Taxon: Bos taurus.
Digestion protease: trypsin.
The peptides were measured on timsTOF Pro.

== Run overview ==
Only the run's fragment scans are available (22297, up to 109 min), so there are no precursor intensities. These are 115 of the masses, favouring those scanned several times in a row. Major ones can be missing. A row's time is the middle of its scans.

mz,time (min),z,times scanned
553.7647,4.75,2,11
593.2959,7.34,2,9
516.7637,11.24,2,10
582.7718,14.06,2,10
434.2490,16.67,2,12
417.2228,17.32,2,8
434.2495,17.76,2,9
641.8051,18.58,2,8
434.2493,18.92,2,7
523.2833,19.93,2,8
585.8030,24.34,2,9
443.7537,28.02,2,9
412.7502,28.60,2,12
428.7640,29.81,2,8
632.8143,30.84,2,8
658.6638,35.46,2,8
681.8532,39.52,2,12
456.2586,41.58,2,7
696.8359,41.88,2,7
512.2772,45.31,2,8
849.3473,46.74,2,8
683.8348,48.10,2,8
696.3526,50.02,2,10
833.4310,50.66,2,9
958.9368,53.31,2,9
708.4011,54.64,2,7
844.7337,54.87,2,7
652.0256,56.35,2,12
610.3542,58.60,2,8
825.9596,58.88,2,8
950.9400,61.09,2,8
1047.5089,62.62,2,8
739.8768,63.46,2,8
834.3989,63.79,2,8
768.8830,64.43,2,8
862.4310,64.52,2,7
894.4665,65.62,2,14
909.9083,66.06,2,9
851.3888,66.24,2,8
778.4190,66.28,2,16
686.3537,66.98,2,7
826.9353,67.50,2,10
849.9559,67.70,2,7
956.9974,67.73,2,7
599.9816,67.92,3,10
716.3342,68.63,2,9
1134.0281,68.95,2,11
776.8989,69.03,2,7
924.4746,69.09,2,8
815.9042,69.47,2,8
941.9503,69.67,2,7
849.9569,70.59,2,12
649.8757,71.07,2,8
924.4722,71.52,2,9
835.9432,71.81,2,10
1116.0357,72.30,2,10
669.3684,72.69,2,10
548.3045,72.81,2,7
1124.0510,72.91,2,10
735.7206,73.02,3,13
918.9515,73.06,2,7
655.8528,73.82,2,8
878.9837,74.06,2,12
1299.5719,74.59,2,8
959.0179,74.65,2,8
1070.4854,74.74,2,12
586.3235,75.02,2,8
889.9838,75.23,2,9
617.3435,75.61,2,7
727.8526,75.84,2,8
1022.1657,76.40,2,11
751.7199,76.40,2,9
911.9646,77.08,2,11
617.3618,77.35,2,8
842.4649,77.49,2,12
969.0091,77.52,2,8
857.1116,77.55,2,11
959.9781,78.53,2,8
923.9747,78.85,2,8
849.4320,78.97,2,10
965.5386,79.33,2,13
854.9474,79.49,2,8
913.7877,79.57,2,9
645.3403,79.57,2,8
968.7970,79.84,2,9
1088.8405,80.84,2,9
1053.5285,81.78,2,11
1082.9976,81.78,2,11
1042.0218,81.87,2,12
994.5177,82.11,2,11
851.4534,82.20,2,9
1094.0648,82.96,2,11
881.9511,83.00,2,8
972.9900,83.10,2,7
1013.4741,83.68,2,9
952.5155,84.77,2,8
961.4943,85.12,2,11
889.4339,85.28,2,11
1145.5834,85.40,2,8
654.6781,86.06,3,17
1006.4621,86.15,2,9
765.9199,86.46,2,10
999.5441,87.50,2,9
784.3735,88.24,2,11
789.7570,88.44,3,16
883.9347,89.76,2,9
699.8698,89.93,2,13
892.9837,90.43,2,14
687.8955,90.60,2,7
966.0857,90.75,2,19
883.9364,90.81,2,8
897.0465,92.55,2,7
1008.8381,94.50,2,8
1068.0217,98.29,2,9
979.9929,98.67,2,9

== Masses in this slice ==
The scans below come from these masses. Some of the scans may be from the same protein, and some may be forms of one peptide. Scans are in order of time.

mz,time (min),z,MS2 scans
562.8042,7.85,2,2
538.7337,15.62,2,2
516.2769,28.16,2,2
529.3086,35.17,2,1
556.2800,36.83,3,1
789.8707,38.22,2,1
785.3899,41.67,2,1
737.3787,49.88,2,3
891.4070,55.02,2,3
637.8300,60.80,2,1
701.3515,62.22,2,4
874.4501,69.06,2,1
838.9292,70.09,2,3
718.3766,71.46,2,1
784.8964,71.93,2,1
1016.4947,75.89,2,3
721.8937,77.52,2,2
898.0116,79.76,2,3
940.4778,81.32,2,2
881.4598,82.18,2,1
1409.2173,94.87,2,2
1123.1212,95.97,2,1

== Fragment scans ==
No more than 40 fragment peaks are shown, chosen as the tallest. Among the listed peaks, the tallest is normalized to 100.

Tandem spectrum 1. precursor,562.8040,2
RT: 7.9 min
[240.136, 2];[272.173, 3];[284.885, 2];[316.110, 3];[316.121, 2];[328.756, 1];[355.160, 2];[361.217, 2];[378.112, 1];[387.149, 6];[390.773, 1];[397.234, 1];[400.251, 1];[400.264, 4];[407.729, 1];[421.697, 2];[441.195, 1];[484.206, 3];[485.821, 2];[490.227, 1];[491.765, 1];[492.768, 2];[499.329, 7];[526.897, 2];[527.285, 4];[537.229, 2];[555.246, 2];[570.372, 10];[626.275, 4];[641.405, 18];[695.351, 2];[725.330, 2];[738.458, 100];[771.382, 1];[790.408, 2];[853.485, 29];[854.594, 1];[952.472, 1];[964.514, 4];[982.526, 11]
Candidates, best first:
1. AAEDPAAVKPR, probability 0.99
Protein: Alpha-L-iduronidase (IDUA, E1BDR2)
Ion assignments:
mz,ion
738.458,y7
853.485,y8
641.405,y6
982.526,y9
570.372,y5
499.329,y4
387.149,b4
400.264,y3
626.275,b7
964.514,y9-H2O
527.285,y10(2+)
316.110,int AED
272.173,y2
484.206,b5
361.217,y7-NH3(2+)
537.229,b6-H2O
355.160,int DPAA
491.765,y9(2+)

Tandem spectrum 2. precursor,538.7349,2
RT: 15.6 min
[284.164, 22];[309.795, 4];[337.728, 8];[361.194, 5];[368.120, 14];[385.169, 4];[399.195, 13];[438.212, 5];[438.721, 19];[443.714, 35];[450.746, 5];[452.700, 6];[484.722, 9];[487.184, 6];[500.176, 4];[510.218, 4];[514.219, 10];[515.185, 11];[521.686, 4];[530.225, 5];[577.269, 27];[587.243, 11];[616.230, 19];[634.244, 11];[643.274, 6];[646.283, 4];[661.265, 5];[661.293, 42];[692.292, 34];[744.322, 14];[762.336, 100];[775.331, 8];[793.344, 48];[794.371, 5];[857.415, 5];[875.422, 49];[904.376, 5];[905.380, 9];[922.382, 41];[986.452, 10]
Candidates, best first:
1. GPETDSEWR, probability 0.99
Protein: Eukaryotic translation initiation factor 3 subunit A (EIF3A, A0AAA9S6A7)
Ion assignments:
mz,ion
793.344,y6
922.382,y7
692.292,y5
577.269,y4
775.331,y6-H2O
904.376,y7-H2O
361.194,y2
530.225,precursor-NH3(2+)
385.169,b4
510.218,y8(2+)

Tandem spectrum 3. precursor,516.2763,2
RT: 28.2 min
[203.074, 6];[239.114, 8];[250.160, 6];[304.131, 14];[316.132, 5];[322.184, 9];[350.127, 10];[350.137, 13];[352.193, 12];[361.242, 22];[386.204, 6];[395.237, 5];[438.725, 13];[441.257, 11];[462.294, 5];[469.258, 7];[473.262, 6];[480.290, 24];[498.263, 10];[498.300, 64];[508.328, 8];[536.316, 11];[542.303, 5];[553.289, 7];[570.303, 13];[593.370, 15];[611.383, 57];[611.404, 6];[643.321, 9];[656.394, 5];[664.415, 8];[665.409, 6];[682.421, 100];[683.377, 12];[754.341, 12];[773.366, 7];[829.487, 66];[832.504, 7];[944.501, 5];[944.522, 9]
Candidates, best first:
1. SDFAIHTLK, probability 0.99
Protein: Integrin alpha FG-GAP repeat containing 1 (ITFG1, Q2TBX9)
Ion assignments:
mz,ion
682.421,y6
829.487,y7
498.300,y4
611.383,y5
480.290,y4-H2O
361.242,y3
593.370,y5-H2O
352.193,int IHT
754.341,b7-H2O
322.184,int AIH
944.522,y8
239.114,int HT
664.415,y6-H2O

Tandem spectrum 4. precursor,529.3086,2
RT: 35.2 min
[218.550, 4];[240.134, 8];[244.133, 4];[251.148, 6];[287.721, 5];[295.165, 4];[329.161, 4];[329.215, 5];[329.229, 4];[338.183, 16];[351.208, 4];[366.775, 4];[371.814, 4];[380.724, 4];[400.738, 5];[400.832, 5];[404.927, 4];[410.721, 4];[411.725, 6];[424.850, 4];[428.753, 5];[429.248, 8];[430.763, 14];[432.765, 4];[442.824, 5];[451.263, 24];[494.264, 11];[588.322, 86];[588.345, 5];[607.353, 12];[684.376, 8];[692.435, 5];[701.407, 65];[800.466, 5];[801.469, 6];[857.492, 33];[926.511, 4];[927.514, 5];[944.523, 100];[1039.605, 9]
Candidates, best first:
1. LSGVLHIYR, probability 0.99
Protein: Phosphatidylinositol-glycan-specific phospholipase D (GPLD1, P80109)
Ion assignments:
mz,ion
944.523,y8
588.322,y4
701.407,y5
857.492,y7
451.263,y3
338.183,y2
607.353,b6
429.248,y7(2+)
240.134,b3-H2O
684.376,y5-NH3
251.148,int LH
400.738,y6(2+)
800.466,y6
927.514,y8-NH3
351.208,y5(2+)
926.511,y8-H2O

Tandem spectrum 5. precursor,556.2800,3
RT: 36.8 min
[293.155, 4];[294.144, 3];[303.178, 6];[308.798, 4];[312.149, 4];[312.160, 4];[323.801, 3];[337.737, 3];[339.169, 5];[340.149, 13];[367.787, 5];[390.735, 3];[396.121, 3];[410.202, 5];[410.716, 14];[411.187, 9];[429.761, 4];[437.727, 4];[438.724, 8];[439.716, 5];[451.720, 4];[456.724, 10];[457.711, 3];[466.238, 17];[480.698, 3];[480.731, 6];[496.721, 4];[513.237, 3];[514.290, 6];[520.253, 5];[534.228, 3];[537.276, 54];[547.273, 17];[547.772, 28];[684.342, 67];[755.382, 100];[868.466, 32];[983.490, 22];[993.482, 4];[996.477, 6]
Candidates, best first: unassigned

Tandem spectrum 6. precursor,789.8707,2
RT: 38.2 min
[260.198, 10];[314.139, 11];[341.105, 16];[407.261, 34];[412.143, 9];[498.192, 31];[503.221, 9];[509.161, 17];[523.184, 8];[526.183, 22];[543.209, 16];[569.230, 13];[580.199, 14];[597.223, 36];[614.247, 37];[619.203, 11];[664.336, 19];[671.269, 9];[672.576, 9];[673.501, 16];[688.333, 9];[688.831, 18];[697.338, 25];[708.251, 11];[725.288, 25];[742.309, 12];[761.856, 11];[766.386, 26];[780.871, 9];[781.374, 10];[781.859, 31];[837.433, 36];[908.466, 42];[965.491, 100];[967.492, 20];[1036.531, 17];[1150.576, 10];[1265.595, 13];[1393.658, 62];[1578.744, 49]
Candidates, best first:
1. GQQDNAGAATEEFIK, probability 0.99
Protein: Fructose-bisphosphate aldolase (ALDOC, A0A3S5ZPB0)
Ion assignments:
mz,ion
965.491,y9
1393.658,y13
908.466,y8
614.247,b6
837.433,y7
597.223,b6-NH3
407.261,y3
766.386,y6
697.338,y13(2+)
725.288,b8-NH3
526.183,b5-NH3
688.831,y13-NH3(2+)
1036.531,y10
543.209,b5
1265.595,y12
742.309,b8
781.374,precursor-NH3(2+)
260.198,y2
1150.576,y11
412.143,b4-NH3
780.871,precursor-H2O(2+)
671.269,b7
688.333,y13-H2O(2+)

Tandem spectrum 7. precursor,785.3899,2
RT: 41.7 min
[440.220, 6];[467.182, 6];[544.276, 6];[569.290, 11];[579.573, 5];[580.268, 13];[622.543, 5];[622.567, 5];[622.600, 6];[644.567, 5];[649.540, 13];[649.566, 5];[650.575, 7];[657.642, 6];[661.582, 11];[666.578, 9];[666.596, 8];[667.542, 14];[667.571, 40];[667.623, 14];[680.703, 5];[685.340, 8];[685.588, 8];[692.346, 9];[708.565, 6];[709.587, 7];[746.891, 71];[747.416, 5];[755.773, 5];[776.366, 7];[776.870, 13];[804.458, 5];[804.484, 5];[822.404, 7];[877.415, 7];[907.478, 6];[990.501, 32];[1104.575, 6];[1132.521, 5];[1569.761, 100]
Candidates, best first:
1. EAHEILEGFQPSGR, probability 0.90
Protein: a variant or close relative of Phosphatidylinositol-glycan-specific phospholipase D (GPLD1, P80109)
Ion assignments:
mz,ion
1569.761,precursor
990.501,y9
580.268,b5
776.870,precursor-NH3(2+)
685.340,y12(2+)
776.366,precursor-H2O(2+)
822.404,b7
877.415,y8
544.276,y5
440.220,b8(2+)
467.182,b4

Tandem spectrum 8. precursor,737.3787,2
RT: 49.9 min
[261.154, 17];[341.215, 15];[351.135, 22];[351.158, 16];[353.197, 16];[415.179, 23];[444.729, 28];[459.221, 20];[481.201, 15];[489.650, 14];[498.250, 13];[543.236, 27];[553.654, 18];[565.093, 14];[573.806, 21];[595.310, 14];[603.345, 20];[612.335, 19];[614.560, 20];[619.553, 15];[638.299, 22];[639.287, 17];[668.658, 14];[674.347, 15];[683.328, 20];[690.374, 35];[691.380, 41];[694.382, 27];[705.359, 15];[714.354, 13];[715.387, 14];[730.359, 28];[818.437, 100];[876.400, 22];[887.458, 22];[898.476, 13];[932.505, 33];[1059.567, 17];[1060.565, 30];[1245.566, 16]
Candidates, best first:
1. GDLEQLQSTLQNK, probability 0.99
Protein: Kinesin-like protein KIF15 (KIF15, A0AAA9T2V7)
Ion assignments:
mz,ion
818.437,y7
690.374,y6
543.236,b5
415.179,b4
638.299,b6-H2O
603.345,y5
639.287,b6-NH3
261.154,y2
1059.567,y9

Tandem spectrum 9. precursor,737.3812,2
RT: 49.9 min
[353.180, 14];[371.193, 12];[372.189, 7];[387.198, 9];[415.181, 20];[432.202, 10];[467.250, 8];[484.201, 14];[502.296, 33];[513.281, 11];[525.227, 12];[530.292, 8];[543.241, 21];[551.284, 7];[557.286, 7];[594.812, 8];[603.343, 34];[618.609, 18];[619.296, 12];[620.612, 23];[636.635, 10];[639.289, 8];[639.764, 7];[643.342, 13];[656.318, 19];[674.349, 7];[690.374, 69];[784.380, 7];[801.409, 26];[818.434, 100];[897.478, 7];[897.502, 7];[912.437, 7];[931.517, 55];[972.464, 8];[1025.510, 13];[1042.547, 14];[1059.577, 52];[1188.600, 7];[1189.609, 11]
Same precursor as scan 8 and at about the same time. Recurring here: scan 8's b4, b5, y5, y6, y7 and y9.
Candidates, best first:
1. GDLEQLQSTLQNK, probability 0.99
Protein: Kinesin-like protein KIF15 (KIF15, A0AAA9T2V7)
Ion assignments:
mz,ion
818.434,y7
690.374,y6
931.517,y8
1059.577,y9
603.343,y5
502.296,y4
801.409,y7-NH3
543.241,b5
415.181,b4
656.318,b6
353.180,int LEQ-H2O
1042.547,y9-NH3
371.193,int LEQ
525.227,b5-H2O
530.292,y9(2+)
972.464,b9
594.812,y10(2+)
372.189,y3-NH3
784.380,b7

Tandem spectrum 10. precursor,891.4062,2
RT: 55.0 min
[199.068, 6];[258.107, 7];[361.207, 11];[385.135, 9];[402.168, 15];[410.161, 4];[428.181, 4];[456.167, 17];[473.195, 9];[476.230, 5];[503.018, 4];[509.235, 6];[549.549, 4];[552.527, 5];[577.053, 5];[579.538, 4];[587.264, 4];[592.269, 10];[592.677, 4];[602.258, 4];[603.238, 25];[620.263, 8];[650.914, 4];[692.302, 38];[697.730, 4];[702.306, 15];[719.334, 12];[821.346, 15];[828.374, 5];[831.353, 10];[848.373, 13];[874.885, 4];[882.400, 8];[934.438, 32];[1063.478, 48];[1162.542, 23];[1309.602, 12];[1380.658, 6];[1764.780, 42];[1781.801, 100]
Candidates, best first:
1. QSGEAFVELESEDDVK, probability 0.99
Protein: Heterogeneous nuclear ribonucleoprotein F (HNRNPF, Q5E9J1)
Ion assignments:
mz,ion
1781.801,precursor
1063.478,y9
692.302,y6
934.438,y8
603.238,b6-NH3
1162.542,y10
456.167,b5-NH3
821.346,y7
402.168,b4
702.306,b7-NH3
848.373,b8
1309.602,y11
719.334,b7
361.207,y3
592.269,a6
831.353,b8-NH3
385.135,b4-NH3
473.195,b5
620.263,b6
882.400,precursor-H2O(2+)
258.107,int GEA
1380.658,y12
199.068,b2-NH3
476.230,y4
587.264,y5-H2O
602.258,b6-H2O

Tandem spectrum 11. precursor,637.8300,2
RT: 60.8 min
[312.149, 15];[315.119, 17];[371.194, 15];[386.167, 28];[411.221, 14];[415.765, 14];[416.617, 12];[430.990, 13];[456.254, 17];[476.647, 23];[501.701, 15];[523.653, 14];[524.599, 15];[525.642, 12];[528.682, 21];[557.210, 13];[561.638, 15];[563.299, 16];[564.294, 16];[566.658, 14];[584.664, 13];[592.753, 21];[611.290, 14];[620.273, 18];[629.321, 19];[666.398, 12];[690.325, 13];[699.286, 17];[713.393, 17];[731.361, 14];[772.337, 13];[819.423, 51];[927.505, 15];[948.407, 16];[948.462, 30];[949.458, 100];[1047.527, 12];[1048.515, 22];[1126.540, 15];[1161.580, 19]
Candidates, best first:
1. LNVEAANWMVK, probability 0.99
Protein: Phosphatidylinositol-glycan-specific phospholipase D (GPLD1, P80109)
Ion assignments:
mz,ion
819.423,y7
948.462,y8
386.167,int EAAN
629.321,precursor-NH3(2+)
1161.580,y10
456.254,b4
563.299,y4
371.194,int VEAA
731.361,y6-NH3
1047.527,y9

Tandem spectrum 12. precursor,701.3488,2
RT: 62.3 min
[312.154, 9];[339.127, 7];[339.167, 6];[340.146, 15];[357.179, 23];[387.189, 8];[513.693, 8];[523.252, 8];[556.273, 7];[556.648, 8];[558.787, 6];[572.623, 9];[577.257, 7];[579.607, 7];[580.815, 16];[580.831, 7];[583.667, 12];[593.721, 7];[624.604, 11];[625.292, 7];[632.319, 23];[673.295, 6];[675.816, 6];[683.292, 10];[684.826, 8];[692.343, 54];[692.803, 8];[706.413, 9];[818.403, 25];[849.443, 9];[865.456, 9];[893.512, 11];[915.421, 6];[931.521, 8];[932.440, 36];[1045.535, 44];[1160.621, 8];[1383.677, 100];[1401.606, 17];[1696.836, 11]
Candidates, best first:
1. QEVLNWLNEEK, probability 0.90
Protein: Protein phosphatase 6 regulatory subunit 3 (PPP6R3, A0A3Q1MMR9)
Ion assignments:
mz,ion
692.343,precursor-H2O(2+)
1045.535,y8
932.440,y7
818.403,y6
357.179,b3
632.319,y5
340.146,b3-NH3
865.456,b7-H2O
387.189,y3-H2O
915.421,y7-NH3
339.167,b3-H2O

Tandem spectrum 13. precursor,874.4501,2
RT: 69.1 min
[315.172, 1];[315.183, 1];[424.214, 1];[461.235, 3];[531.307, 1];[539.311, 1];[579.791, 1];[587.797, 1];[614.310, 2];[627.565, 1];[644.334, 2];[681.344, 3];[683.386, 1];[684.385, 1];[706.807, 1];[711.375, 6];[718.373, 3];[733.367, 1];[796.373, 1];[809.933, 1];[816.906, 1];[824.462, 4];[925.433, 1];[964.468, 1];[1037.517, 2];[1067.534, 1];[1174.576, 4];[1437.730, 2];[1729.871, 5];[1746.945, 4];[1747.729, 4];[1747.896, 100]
Candidates, best first:
1. ALEFLHLQDGSINYK, probability 0.99
Protein: Phosphatidylinositol-glycan-specific phospholipase D (GPLD1, P80109)
Ion assignments:
mz,ion
1747.896,precursor
711.375,b6
1174.576,y10
824.462,b7
461.235,b4
681.344,y6
1037.517,y9
644.334,y11(2+)
1067.534,b9
796.373,y7
587.797,y10(2+)
424.214,y3
683.386,a6

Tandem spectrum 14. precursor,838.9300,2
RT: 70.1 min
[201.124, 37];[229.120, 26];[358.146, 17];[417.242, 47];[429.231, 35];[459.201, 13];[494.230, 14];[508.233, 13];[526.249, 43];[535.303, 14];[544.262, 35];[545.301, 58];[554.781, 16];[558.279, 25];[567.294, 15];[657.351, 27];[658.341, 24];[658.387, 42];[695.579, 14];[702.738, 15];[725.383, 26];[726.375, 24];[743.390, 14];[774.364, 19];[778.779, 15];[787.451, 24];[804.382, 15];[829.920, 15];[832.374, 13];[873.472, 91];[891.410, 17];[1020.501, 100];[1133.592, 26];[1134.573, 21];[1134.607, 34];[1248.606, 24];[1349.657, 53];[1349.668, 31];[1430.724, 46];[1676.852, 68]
Candidates, best first:
1. EVVTDLM[Oxidation]SQIQELR, probability 0.99
Protein: Kinesin-like protein KIF15 (KIF15, A0AAA9T2V7)
Ion assignments:
mz,ion
1020.501,y8
873.472,y7
1676.852,precursor
545.301,y4
417.242,y3
1430.724,y12-H2O
526.249,b5-H2O
658.387,y5
201.124,a2
429.231,b4
544.262,b5
1349.668,y11
657.351,b6
229.120,b2
1133.592,y9
1248.606,y10
891.410,b8
804.382,b7
567.294,y9(2+)
829.920,precursor-H2O(2+)
535.303,y9-CH4SO(2+)

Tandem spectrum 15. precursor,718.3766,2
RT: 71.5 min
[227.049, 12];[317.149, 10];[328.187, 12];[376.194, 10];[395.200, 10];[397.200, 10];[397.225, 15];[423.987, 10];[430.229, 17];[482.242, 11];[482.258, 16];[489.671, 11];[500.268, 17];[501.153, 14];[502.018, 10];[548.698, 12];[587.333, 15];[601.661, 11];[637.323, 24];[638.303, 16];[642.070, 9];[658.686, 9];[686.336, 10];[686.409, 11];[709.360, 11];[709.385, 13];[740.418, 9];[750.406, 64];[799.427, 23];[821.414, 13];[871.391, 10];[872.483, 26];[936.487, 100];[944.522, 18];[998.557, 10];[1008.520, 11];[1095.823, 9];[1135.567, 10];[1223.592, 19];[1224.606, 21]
Candidates, best first:
1. LVDTAWLEIM[Oxidation]TK, probability 0.99
Protein: Tyrosine-protein kinase BAZ1B (BAZ1B, E1B6X6)
Ion assignments:
mz,ion
936.487,y7
750.406,y6
872.483,y7-CH4SO
637.323,y5
799.427,b7
1223.592,y10
500.268,b5
482.258,b5-H2O
709.385,precursor-H2O(2+)
328.187,b3
686.409,y6-CH4SO
395.200,y3

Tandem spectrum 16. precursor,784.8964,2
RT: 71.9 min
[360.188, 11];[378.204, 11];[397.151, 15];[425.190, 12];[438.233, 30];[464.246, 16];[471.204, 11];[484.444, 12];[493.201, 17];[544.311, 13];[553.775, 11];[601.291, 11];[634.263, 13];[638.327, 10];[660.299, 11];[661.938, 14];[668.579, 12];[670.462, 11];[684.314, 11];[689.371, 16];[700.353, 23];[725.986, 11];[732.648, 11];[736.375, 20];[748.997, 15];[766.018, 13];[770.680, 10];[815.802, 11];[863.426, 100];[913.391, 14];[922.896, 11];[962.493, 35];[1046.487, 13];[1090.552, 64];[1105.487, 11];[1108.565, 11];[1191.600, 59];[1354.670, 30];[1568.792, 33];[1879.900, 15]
Candidates, best first:
1. LTYTGAVYVYFGSK, probability 0.99
Protein: Phosphatidylinositol-glycan-specific phospholipase D (GPLD1, P80109)
Ion assignments:
mz,ion
863.426,y7
1090.552,y10
1191.600,y11
962.493,y8
1568.792,precursor
438.233,y4
1354.670,y12
378.204,b3
360.188,b3-H2O
601.291,y5

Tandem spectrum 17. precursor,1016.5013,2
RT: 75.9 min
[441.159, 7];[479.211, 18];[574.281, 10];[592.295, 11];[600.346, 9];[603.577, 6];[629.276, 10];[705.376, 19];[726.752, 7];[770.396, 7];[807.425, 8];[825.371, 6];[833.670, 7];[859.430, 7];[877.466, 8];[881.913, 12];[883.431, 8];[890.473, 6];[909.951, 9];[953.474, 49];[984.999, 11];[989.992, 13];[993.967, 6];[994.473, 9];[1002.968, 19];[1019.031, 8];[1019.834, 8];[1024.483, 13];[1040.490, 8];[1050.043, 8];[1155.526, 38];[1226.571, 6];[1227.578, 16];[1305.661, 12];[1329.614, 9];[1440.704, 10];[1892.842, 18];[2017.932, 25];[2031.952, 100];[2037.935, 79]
Candidates, best first:
1. DSIIYLTADSPNVM[Oxidation]TTFK, probability 0.90
Protein: tRNA methyltransferase 10 homolog C (TRMT10C, Q2KI45)
Ion assignments:
mz,ion
953.474,y8
1155.526,y10
705.376,b6
592.295,b5
574.281,b5-H2O
1440.704,y13
1040.490,y9
877.466,b8
1226.571,y11

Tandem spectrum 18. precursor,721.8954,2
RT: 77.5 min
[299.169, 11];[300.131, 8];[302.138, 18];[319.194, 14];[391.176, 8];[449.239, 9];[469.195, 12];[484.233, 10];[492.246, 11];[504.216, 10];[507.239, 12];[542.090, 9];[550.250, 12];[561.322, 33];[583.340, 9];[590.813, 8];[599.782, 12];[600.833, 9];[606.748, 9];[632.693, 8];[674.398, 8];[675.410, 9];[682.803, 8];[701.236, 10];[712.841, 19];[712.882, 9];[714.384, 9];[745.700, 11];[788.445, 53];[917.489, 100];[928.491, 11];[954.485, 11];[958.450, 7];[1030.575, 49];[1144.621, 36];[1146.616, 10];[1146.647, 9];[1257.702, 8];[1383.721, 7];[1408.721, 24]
Candidates, best first:
1. ANLNLENLLEATK, probability 0.99
Protein: Kinesin-like protein KIF15 (KIF15, A0AAA9T2V7)
Ion assignments:
mz,ion
917.489,y8
788.445,y7
1030.575,y9
1144.621,y10
561.322,y5
319.194,y3
299.169,b3
712.882,precursor-H2O(2+)
674.398,y6
1257.702,y11

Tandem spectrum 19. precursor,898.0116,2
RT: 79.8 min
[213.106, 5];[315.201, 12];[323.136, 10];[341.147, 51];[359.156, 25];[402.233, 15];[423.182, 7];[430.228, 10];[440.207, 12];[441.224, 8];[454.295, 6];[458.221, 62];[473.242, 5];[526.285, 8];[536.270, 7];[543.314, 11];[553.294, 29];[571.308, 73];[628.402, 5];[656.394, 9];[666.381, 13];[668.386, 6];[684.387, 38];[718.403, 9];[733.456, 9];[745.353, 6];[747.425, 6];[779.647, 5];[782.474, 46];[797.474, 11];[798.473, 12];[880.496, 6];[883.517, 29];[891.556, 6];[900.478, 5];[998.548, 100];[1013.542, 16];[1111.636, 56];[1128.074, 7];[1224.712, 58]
Candidates, best first:
1. ETQVILLDTPGLISPAK, probability 0.99
Protein: GTPase Era, mitochondrial (ERAL1, A5PK43)
Ion assignments:
mz,ion
998.548,y10
571.308,b5
458.221,b4
1224.712,y12
1111.636,y11
341.147,b3-H2O
782.474,y8
684.387,b6
553.294,b5-H2O
883.517,y9
359.156,b3
1013.542,b9
402.233,y4
666.381,b6-H2O
315.201,y3
440.207,b4-H2O
797.474,b7
543.314,a5
430.228,a4
656.394,a6
668.386,y7-NH3
628.402,y6

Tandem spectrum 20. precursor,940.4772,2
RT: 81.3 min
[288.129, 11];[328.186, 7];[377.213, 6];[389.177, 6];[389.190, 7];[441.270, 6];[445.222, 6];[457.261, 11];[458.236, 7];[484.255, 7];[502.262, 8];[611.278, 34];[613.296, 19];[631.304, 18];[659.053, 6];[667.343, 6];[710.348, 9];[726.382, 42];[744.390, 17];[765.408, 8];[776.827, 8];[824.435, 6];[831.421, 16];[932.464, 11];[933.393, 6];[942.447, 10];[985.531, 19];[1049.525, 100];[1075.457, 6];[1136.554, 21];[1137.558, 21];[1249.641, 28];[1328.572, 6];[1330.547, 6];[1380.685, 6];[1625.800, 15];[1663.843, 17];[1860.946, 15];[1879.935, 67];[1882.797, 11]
Candidates, best first:
1. TWTLELSPELVSM[Oxidation]TTR, probability 0.99
Protein: Nucleoporin 205 (NUP205, A0A3Q1N4S4)
Ion assignments:
mz,ion
1049.525,y9
1879.935,precursor
726.382,b6-H2O
611.278,y5
1249.641,y11
1137.558,y10 iso1
1136.554,y10
613.296,b5-H2O
985.531,y9-CH4SO
631.304,b5
744.390,b6
831.421,b7
288.129,b2
457.261,int TLEL
710.348,y6
502.262,b4
484.255,b4-H2O
377.213,y3
389.177,b3

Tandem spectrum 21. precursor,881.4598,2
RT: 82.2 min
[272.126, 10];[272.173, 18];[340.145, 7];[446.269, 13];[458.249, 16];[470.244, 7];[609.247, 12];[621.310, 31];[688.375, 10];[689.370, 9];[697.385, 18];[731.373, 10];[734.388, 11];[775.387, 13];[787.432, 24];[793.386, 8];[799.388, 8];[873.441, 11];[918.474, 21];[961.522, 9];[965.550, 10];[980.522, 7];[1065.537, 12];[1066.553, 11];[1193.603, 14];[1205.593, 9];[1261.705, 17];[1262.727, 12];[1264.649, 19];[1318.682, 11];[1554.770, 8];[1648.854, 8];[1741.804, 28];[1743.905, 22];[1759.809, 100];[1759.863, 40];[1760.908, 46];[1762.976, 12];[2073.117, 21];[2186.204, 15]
Candidates, best first:
1. IVGDLAQFMVQNGLTR, probability 0.90
Protein: Pyruvate carboxylase, mitochondrial (PC, Q29RK2)
Ion assignments:
mz,ion
787.432,y7
918.474,y8
1264.649,y11
697.385,b7
1193.603,y10
775.387,y14(2+)
446.269,y4
1065.537,y9
688.375,y6
689.370,y12(2+)
1648.854,y15

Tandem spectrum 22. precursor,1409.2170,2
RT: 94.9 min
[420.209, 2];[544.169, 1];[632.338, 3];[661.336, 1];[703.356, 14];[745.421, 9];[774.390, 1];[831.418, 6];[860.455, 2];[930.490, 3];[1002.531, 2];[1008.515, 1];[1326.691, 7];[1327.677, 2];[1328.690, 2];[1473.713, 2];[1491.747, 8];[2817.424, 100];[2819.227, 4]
Candidates, best first:
1. FGSAVAVLDFNVDGVPDLAVGAPSVGSEK, probability 0.90
Protein: Phosphatidylinositol-glycan-specific phospholipase D (GPLD1, P80109)
Ion assignments:
mz,ion
2817.424,precursor
703.356,y7
745.421,b8
1491.747,b15
1326.691,y14
831.418,y9
930.490,y10
632.338,b7
420.209,y4
860.455,b9
1473.713,b15-H2O
774.390,y8

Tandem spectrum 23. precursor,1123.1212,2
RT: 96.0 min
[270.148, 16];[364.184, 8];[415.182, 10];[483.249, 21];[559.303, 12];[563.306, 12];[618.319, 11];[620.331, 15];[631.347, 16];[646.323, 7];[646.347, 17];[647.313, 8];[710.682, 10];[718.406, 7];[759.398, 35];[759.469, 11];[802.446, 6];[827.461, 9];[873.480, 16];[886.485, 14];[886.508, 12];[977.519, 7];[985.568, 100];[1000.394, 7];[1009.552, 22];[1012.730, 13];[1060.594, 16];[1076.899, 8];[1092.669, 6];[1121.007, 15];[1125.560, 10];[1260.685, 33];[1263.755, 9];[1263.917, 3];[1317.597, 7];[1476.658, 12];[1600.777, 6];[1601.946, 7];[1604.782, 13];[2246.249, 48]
Candidates, best first:
1. AGVPASYLLIPAASYVLPEVSK, probability 0.90
Protein: Translation initiation factor eIF2B subunit delta (EIF2B4, Q3T058)
Ion assignments:
mz,ion
985.568,b10
759.398,b8
1260.685,y12
1009.552,y19(2+)
483.249,b6
873.480,y16-NH3(2+)
559.303,y5
618.319,a7
364.184,int SYL
646.323,b7

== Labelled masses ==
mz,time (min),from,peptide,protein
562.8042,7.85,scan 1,AAEDPAAVKPR,IDUA
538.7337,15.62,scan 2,GPETDSEWR,EIF3A
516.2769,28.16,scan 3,SDFAIHTLK,ITFG1
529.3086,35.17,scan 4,LSGVLHIYR,GPLD1
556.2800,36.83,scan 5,unlabelled,-
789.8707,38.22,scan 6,GQQDNAGAATEEFIK,ALDOC
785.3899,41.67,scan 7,EAHEILEGFQPSGR,a variant or close relative of GPLD1
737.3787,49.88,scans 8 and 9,GDLEQLQSTLQNK,KIF15
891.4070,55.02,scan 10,QSGEAFVELESEDDVK,HNRNPF
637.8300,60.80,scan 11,LNVEAANWMVK,GPLD1
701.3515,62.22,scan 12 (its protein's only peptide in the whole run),QEVLNWLNEEK,PPP6R3 (rests on one peptide)
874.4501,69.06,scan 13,ALEFLHLQDGSINYK,GPLD1
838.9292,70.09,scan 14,EVVTDLM[Oxidation]SQIQELR,KIF15
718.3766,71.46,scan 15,LVDTAWLEIM[Oxidation]TK,BAZ1B
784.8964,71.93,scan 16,LTYTGAVYVYFGSK,GPLD1
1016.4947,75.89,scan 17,DSIIYLTADSPNVM[Oxidation]TTFK,TRMT10C
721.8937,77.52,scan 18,ANLNLENLLEATK,KIF15
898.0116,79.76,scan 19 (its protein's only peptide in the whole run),ETQVILLDTPGLISPAK,ERAL1 (rests on one peptide)
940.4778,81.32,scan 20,TWTLELSPELVSM[Oxidation]TTR,NUP205
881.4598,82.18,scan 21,IVGDLAQFMVQNGLTR,PC
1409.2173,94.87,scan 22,FGSAVAVLDFNVDGVPDLAVGAPSVGSEK,GPLD1
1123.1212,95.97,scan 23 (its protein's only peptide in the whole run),AGVPASYLLIPAASYVLPEVSK,EIF2B4 (rests on one peptide)

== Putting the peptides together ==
- Scans 4, 7, 11, 13, 16 and 22: 6 peptides of Phosphatidylinositol-glycan-specific phospholipase D (GPLD1, P80109) or of its close relatives.
- Scans 8, 9, 14 and 18: 3 peptides of Kinesin-like protein KIF15 (KIF15, A0AAA9T2V7). These scans cover residues 668-680, 1024-1037 and 1310-1322 of its 1430 residues.